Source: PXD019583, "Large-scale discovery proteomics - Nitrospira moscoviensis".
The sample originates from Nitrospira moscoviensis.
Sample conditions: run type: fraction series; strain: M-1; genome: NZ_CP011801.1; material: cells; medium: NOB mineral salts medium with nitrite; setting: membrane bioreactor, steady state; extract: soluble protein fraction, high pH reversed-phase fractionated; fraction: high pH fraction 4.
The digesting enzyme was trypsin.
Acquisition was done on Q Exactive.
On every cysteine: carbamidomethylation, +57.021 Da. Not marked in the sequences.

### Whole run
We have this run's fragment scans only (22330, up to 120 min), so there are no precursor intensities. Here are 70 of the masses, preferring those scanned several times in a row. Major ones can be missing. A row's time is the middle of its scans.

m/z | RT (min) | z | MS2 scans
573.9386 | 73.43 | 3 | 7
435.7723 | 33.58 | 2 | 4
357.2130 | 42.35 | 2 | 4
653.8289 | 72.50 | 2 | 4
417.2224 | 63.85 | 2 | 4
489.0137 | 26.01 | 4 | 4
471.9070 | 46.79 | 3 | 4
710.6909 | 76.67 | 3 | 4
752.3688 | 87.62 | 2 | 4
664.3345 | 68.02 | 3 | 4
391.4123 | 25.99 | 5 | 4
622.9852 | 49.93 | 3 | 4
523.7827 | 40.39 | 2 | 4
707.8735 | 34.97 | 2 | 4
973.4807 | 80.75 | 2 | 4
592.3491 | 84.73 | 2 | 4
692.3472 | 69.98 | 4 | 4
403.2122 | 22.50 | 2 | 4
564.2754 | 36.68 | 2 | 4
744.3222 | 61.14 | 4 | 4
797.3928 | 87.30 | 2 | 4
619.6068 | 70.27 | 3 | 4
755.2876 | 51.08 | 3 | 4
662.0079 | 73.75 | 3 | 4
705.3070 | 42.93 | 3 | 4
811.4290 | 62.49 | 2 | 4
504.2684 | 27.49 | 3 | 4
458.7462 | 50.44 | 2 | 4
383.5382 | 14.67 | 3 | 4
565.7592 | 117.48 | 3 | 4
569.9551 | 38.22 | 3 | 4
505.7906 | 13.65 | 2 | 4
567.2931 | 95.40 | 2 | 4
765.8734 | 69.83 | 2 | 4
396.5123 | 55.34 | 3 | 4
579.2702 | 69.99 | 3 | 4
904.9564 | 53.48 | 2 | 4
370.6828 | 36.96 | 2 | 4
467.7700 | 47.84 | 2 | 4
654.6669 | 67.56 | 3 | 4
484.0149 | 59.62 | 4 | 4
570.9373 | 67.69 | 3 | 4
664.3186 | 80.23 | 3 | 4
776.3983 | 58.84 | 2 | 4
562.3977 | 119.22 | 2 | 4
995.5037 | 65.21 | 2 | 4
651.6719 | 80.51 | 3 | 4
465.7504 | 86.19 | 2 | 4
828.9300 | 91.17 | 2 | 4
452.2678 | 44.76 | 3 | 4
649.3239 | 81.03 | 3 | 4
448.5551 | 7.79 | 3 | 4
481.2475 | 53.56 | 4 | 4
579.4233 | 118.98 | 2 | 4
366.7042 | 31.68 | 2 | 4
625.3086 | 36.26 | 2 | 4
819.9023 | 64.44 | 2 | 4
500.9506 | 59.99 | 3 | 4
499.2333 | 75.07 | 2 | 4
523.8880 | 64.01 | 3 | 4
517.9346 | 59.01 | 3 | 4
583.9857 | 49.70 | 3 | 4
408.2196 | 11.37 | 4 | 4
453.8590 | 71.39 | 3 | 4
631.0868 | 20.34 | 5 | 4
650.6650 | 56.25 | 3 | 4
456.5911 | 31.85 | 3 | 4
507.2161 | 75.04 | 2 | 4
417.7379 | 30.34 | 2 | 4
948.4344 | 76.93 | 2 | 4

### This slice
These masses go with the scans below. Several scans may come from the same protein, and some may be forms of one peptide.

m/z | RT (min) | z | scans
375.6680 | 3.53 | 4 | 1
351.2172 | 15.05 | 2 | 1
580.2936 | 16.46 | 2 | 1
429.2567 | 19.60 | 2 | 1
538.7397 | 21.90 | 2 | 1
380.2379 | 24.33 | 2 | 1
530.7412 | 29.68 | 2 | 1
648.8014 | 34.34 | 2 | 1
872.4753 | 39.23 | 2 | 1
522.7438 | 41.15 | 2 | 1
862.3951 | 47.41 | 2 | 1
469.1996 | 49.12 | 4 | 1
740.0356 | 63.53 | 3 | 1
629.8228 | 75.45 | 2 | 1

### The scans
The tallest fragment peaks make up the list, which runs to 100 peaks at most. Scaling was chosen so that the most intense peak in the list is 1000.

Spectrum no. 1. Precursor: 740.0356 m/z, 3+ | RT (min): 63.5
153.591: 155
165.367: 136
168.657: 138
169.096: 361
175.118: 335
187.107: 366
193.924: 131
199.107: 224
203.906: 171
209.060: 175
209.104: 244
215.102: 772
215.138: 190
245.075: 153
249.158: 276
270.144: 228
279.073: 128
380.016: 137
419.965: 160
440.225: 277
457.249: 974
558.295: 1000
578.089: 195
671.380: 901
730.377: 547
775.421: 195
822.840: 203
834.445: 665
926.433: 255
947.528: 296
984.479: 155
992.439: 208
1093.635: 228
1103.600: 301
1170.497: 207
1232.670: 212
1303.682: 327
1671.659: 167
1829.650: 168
Rank 1: VDEPTAYHAEGVLYLTPNAR selected as M+2
ID confidence: firm, 99%
Close rivals: nothing close
From: site-specific DNA-methyltransferase (adenine-specific) (NITMOv2_1459, A0A0K2GA90)
What each peak is: y1 (175.12) | a2 (187.11) | PT internal (199.11) | HA internal (209.10) | b2 (215.10) | LT internal (215.14) | DE internal (245.08) | PTA internal (270.14) | y4-NH3 (440.23) | y4 (457.25) | y5 (558.30) | y6 (671.38) | y7 (834.45) | y8 (947.53) | b11 (1170.50) | y11 (1232.67) | y12 (1303.68)

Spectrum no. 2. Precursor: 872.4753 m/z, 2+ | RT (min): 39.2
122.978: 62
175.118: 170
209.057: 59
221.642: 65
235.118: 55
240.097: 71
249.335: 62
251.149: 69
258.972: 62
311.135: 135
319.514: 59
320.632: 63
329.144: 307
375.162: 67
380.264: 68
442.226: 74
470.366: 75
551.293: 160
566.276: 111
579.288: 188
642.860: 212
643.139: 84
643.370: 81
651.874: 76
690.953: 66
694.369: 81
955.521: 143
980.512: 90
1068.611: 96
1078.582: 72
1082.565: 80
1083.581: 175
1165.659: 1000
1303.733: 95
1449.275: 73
Rank 1: EAQLHPIGVAGTQPAVR
ID confidence: good, 90%
Close rivals: nothing close
From: Polymer-forming cytoskeletal protein (NITMOv2_0292, A0A0K2G6Y0)
What each peak is: y1 (175.12) | HP internal (235.12) | LH internal (251.15) | b3-H2O (311.14) | b3 (329.14) | b4 (442.23) | a5 (551.29) | b5 (579.29) | y13-H2O++ (642.86) | y10 (955.52) | y11 (1068.61) | y12 (1165.66)

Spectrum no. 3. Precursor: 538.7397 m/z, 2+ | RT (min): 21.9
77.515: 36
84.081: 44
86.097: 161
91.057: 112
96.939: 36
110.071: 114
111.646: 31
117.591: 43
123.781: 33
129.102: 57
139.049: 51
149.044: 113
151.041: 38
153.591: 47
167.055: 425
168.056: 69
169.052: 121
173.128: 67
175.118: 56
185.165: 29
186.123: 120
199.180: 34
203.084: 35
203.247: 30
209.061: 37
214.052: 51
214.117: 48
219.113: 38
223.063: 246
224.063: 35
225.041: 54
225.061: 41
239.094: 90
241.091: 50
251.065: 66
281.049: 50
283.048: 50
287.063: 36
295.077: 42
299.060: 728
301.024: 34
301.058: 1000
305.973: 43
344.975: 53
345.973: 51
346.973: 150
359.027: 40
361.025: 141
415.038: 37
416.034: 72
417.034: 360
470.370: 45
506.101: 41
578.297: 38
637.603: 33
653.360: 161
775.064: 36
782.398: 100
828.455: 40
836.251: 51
Rank 1: M[Oxidation]M[Oxidation]EITYTR
ID confidence: good, 90%
Close rivals: nothing close
From: DUF1579 domain-containing protein (NITMOv2_0449, A0A0K2G7H0)
What each peak is: L/I immonium (86.10) | y1 (175.12) | b2 (295.08) | y5 (653.36) | y6 (782.40)

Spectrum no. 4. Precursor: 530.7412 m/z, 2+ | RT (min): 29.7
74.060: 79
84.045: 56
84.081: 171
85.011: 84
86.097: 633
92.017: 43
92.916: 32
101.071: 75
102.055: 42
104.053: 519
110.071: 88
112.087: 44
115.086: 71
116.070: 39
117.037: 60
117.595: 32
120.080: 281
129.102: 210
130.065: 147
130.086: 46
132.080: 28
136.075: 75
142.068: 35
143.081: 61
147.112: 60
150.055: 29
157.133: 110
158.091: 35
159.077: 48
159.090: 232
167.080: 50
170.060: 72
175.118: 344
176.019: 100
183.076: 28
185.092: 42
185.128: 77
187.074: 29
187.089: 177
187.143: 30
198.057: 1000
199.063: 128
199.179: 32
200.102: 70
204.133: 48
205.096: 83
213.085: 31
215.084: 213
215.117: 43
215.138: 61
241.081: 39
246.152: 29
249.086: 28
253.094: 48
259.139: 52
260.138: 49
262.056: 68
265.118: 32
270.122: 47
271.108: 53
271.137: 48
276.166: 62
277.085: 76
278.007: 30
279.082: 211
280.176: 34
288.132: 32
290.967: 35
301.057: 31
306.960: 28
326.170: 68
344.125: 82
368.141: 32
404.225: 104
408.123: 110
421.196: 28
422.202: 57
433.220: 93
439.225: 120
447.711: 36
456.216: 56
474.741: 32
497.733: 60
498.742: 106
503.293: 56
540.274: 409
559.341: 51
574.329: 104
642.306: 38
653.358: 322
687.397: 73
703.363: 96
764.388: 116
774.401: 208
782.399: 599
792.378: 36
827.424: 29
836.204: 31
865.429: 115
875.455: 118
Compared with scan 3, this peptide measures about 16.00 Da lighter. Shared peaks include that scan's y1, y5 and y6. Shifted by that mass: that scan's b2 to 279.08.
Rank 1: MM[Oxidation]EITYTR
ID confidence: fair, 70%
Close rivals: M[Oxidation]MEITYTR, speculative, 30%
The peaks do not settle the modification site.
From: DUF1579 domain-containing protein (NITMOv2_0449, A0A0K2G7H0)
What each peak is (top candidate): T immonium (74.06) | E-H2O immonium (84.05) | L/I immonium (86.10) | E immonium (102.06) | M immonium (104.05) | R-NH3 immonium (112.09) | Y immonium (136.08) | y1-NH3 (158.09) | y1 (175.12) | b2-CH4SO (215.08) | y2-NH3 (259.14) | y2 (276.17) | b2 (279.08) | b3-CH4SO (344.13) | b3 (408.12) | y3-NH3 (422.20) | y3 (439.23) | y7-H2O++ (456.22) | prec-CH4SO++ (498.74) | y4 (540.27) | y5 (653.36) | y6-H2O (764.39) | y6 (782.40)
Likely co-fragmented peptide: WTAEAVGTAR/2 at m/z 531.27, with y2 (246.15) | b2 (288.13) | y4 (404.23) | y5 (503.29) | y6 (574.33) | y8 (774.40) | y9 (875.46)

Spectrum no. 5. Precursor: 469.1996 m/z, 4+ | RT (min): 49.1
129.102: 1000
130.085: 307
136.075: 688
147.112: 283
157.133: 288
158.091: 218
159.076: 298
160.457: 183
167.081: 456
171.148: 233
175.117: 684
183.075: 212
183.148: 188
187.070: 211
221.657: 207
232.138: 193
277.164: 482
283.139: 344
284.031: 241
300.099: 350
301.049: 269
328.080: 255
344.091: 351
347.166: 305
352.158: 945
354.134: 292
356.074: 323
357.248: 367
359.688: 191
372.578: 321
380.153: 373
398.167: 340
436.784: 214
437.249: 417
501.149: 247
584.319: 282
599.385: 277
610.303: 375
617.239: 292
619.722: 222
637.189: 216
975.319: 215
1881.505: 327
Rank 1: unassigned

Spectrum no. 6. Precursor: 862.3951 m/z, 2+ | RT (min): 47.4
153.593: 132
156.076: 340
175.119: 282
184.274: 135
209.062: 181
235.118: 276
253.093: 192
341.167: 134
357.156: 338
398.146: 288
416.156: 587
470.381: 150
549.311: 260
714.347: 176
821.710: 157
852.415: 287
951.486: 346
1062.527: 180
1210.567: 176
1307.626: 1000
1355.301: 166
Rank 1: YDHPMQVTSDQVFR selected as M+1
ID confidence: good, 90%
Close rivals: nothing close
From: Lipoprotein (NITMOv2_3025, A0A0K2GEQ2)
What each peak is: y1 (175.12) | HP internal (235.12) | DH internal (253.09) | PMQ internal (357.16) | b3-H2O (398.15) | b3 (416.16) | y4 (549.31) | y12-NH3++ (714.35) | y7 (852.42) | y8 (951.49) | y9-NH3 (1062.53) | y10 (1210.57) | y11 (1307.63)

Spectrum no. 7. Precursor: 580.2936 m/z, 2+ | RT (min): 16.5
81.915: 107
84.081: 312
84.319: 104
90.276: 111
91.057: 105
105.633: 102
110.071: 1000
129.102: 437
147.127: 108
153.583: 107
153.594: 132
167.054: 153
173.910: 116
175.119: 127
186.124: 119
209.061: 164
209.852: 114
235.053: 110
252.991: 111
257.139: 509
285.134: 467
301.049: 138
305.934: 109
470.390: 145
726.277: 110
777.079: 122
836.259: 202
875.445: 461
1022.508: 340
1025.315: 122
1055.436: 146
Rank 1: HFSSAVSPATR
ID confidence: good, 90%
Close rivals: nothing close
From: Putative Na+/H+ antiporter (NITMOv2_2038, A0A0K2GBY3)
What each peak is: H immonium (110.07) | y1 (175.12) | a2 (257.14) | b2 (285.13) | y9 (875.45) | y10 (1022.51)

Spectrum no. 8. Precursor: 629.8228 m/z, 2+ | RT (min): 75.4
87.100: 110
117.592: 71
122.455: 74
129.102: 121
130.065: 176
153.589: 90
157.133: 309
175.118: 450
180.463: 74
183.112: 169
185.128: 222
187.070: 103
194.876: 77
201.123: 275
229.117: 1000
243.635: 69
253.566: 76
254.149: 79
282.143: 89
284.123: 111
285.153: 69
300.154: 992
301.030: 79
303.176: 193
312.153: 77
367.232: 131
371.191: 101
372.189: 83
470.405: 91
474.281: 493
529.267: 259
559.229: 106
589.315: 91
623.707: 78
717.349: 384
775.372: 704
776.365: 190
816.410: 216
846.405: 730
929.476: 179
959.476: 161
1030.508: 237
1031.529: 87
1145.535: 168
Rank 1: LDALAGEDWLR
ID confidence: firm, 99%
Close rivals: nothing close
From: Putative Na+/H+ antiporter (NITMOv2_2038, A0A0K2GBY3)
What each peak is: AL-CO internal (157.13) | y1 (175.12) | AL internal (185.13) | DA internal (187.07) | a2 (201.12) | b2 (229.12) | b3-H2O (282.14) | b3 (300.15) | DALA internal (371.19) | y3 (474.28) | y6 (775.37) | y7 (846.41)

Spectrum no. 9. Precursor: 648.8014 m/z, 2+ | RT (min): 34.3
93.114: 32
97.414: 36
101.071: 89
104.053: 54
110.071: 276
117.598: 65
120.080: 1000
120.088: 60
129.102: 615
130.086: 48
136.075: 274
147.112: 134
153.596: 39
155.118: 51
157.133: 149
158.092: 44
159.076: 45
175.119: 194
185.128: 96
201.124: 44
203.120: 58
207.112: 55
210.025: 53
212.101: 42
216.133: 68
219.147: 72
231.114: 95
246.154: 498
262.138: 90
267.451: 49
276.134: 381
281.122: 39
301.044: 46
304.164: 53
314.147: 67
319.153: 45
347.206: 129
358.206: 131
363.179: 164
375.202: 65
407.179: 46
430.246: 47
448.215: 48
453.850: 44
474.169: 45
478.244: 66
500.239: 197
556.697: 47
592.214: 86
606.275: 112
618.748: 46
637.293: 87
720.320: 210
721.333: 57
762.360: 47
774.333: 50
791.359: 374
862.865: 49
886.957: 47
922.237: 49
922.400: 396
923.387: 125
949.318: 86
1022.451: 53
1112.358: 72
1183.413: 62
Rank 1: AGFVMANSASDAR
ID confidence: firm, 99%
Close rivals: nothing close
From: site-specific DNA-methyltransferase (adenine-specific) (NITMOv2_1459, A0A0K2GA90)
What each peak is: a2 (101.07) | M immonium (104.05) | F immonium (120.08) | y1-NH3 (158.09) | SA internal (159.08) | y1 (175.12) | VM-CO internal (203.12) | VM internal (231.11) | y2 (246.15) | b3 (276.13) | GFV internal (304.16) | a4 (347.21) | b4 (375.20) | y4 (448.22) | y6 (606.28) | y7 (720.32) | y8-NH3 (774.33) | y8 (791.36) | y9 (922.40)

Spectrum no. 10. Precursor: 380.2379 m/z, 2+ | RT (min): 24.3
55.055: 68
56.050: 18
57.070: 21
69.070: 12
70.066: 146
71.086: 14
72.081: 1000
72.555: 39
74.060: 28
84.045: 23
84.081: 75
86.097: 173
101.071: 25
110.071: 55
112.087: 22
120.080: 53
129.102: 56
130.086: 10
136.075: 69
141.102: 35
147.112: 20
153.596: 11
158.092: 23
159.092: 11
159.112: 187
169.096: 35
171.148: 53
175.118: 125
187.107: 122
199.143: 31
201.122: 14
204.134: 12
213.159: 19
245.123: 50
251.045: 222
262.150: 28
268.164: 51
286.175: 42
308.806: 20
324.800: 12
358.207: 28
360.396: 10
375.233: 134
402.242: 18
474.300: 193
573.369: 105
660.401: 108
Rank 1: VSVVLSR
ID confidence: firm, 99%
Close rivals: nothing close
From: Lipoprotein (NITMOv2_3025, A0A0K2GEQ2)
What each peak is: V immonium (72.08) | L/I immonium (86.10) | R-NH3 immonium (112.09) | y1-NH3 (158.09) | a2 (159.11) | b2-H2O (169.10) | VV-CO internal (171.15) | y1 (175.12) | b2 (187.11) | VV internal (199.14) | LS internal (201.12) | VL internal (213.16) | y2-NH3 (245.12) | y2 (262.15) | b3-H2O (268.16) | b3 (286.18) | y3-NH3 (358.21) | y3 (375.23) | y4 (474.30) | y5 (573.37) | y6 (660.40)

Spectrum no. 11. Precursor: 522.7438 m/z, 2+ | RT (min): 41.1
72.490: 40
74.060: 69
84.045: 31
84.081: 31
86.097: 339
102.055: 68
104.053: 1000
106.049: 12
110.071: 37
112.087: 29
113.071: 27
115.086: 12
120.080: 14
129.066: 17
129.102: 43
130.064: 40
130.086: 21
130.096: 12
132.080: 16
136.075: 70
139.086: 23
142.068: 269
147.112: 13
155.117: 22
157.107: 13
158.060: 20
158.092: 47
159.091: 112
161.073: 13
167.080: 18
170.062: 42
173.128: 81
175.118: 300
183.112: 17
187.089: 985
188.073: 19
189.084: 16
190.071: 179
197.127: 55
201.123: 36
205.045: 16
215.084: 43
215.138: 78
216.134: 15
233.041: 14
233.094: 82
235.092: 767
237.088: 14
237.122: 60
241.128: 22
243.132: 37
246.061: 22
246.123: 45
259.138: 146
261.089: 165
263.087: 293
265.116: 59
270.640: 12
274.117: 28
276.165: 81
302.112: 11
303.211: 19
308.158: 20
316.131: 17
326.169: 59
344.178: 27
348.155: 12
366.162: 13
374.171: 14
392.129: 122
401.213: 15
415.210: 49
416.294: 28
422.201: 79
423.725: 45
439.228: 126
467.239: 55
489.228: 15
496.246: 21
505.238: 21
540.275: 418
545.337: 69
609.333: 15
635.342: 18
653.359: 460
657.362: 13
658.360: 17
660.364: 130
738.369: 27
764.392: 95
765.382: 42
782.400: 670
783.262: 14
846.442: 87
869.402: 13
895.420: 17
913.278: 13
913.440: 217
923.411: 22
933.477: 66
Relative to scan 3, the neutral mass is about 31.99 Da lighter. The peaks in common include scan 3's y1, y5 and y6. Moved by the same mass: that scan's b2 to 263.09.
Rank 1: MMEITYTR
ID confidence: firm, 99%
Close rivals: nothing close
From: DUF1579 domain-containing protein (NITMOv2_0449, A0A0K2G7H0)
What each peak is: T immonium (74.06) | E-H2O immonium (84.05) | L/I immonium (86.10) | E immonium (102.06) | M immonium (104.05) | R-NH3 immonium (112.09) | Y immonium (136.08) | y1-H2O (157.11) | y1-NH3 (158.09) | y1 (175.12) | IT-H2O internal (197.13) | IT internal (215.14) | ME-CO internal (233.09) | a2 (235.09) | TY-CO internal (237.12) | EI internal (243.13) | y2-NH3 (259.14) | ME internal (261.09) | b2 (263.09) | TY internal (265.12) | y4++ (270.64) | y2 (276.17) | EIT-H2O internal (326.17) | EIT internal (344.18) | TYT-H2O internal (348.16) | TYT internal (366.16) | MEI internal (374.17) | b3 (392.13) | y3-NH3 (422.20) | y3 (439.23) | y4 (540.28) | y5-H2O (635.34) | y5 (653.36) | y6-H2O (764.39) | y6 (782.40) | y7 (913.44)

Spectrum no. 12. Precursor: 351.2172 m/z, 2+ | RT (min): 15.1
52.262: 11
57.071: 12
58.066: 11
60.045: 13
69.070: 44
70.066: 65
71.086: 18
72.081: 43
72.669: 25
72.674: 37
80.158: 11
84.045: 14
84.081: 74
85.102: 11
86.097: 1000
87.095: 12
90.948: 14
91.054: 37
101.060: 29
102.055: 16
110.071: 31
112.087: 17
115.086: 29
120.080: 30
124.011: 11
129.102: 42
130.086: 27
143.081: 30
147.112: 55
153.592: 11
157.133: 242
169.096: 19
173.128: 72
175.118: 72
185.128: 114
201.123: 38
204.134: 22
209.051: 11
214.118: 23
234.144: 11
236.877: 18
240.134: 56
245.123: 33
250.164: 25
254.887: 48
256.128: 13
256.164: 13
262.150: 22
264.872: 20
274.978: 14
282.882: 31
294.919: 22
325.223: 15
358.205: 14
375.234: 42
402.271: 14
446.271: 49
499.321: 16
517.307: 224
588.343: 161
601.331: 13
Rank 1: IAAALSR
ID confidence: firm, 99%
Close rivals: nothing close
From: Lipoprotein (NITMOv2_3025, A0A0K2GEQ2)
What each peak is: S immonium (60.05) | L/I immonium (86.10) | R-NH3 immonium (112.09) | AA-CO internal (115.09) | AA internal (143.08) | a2 (157.13) | LS-CO internal (173.13) | y1 (175.12) | b2 (185.13) | LS internal (201.12) | AAA internal (214.12) | y2-NH3 (245.12) | b3 (256.16) | y2 (262.15) | y3-NH3 (358.21) | y3 (375.23) | y4 (446.27) | y5 (517.31) | y6 (588.34)

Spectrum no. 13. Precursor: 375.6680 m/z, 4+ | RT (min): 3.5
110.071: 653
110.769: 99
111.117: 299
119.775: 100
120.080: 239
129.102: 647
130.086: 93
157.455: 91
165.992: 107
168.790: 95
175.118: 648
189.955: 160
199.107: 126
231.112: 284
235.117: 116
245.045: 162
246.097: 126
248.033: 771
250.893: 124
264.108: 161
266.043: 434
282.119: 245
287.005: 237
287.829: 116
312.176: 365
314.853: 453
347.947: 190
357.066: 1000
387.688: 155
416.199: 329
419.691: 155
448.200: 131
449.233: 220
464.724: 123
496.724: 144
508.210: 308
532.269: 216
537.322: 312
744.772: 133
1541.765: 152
Rank 1: GSHPEPGGGQM[Oxidation]HHR
ID confidence: firm, 99%
Close rivals: nothing close
From: DUF1579 domain-containing protein (NITMOv2_0449, A0A0K2G7H0)
What each peak is: H immonium (110.07) | y1 (175.12) | b3-H2O (264.11) | b3 (282.12) | y2 (312.18) | y7-CH4SO++ (387.69) | y8-CH4SO++ (416.20) | y7++ (419.69) | y8++ (448.20) | y3 (449.23) | y9-CH4SO++ (464.72) | y9++ (496.72) | b5 (508.21) | y4-CH4SO (532.27)

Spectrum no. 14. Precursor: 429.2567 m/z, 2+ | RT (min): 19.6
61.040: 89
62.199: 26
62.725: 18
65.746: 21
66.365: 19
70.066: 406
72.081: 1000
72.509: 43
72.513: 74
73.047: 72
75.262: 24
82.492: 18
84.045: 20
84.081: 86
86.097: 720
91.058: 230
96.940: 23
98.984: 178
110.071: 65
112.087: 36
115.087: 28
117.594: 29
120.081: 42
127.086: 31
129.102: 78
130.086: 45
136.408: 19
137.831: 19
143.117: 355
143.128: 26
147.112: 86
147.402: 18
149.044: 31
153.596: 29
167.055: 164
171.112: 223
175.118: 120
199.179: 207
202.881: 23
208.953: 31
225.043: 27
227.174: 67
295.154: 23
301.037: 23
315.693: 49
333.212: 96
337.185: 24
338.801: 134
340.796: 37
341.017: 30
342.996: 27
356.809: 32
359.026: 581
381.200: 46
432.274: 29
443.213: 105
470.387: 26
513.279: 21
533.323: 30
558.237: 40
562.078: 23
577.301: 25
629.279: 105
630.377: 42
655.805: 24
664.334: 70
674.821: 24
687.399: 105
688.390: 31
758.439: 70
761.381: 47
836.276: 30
Rank 1: VAGPTVSVK
ID confidence: firm, 99%
Close rivals: nothing close
From: Large ribosomal subunit protein uL6 (rplF, A0A0K2G9V7)
What each peak is: P immonium (70.07) | V immonium (72.08) | K-NH3 immonium (84.08) | y1-H2O (129.10) | y1-NH3 (130.09) | a2 (143.12) | y1 (147.11) | b2 (171.11) | y6++ (315.69) | y3 (333.21) | y4 (432.27) | y5 (533.32) | y6 (630.38) | y7 (687.40) | y8 (758.44)

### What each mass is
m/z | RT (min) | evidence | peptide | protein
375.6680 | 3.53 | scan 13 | GSHPEPGGGQM[Oxidation]HHR | DUF1579 domain-containing protein (A0A0K2G7H0)
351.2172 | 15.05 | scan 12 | IAAALSR | Lipoprotein (A0A0K2GEQ2)
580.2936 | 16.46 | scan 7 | HFSSAVSPATR | Putative Na+/H+ antiporter (A0A0K2GBY3)
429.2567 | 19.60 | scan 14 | VAGPTVSVK | rplF
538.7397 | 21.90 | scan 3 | M[Oxidation]M[Oxidation]EITYTR | DUF1579 domain-containing protein (A0A0K2G7H0)
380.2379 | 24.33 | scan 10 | VSVVLSR | Lipoprotein (A0A0K2GEQ2)
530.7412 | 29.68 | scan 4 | MM[Oxidation]EITYTR (site uncertain) | DUF1579 domain-containing protein (A0A0K2G7H0)
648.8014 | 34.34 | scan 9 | AGFVMANSASDAR | site-specific DNA-methyltransferase (adenine-specific) (A0A0K2GA90)
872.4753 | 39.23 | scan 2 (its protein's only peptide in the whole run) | EAQLHPIGVAGTQPAVR | Polymer-forming cytoskeletal protein (A0A0K2G6Y0) (rests on one peptide)
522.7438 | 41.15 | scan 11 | MMEITYTR | DUF1579 domain-containing protein (A0A0K2G7H0)
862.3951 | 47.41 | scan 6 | YDHPMQVTSDQVFR selected as M+1 | Lipoprotein (A0A0K2GEQ2)
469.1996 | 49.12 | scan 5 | unknown | -
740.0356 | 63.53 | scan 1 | VDEPTAYHAEGVLYLTPNAR selected as M+2 | site-specific DNA-methyltransferase (adenine-specific) (A0A0K2GA90)
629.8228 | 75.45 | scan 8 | LDALAGEDWLR | Putative Na+/H+ antiporter (A0A0K2GBY3)

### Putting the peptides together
- Scans 1 and 9: 2 peptides of site-specific DNA-methyltransferase (adenine-specific) (NITMOv2_1459, A0A0K2GA90). These scans cover residues 75-94 and 334-346 of its 548 residues.
- Scans 3, 4, 11 and 13: 2 peptides of DUF1579 domain-containing protein (NITMOv2_0449, A0A0K2G7H0). These scans cover residues 150-163 and 194-201 of its 203 residues.
- Scans 6, 10 and 12: 3 peptides of Lipoprotein (NITMOv2_3025, A0A0K2GEQ2). These scans cover residues 52-65, 104-110 and 117-123 of its 317 residues.
- Scans 7 and 8: 2 peptides of Putative Na+/H+ antiporter (NITMOv2_2038, A0A0K2GBY3). These scans cover residues 252-262 and 438-448 of its 541 residues.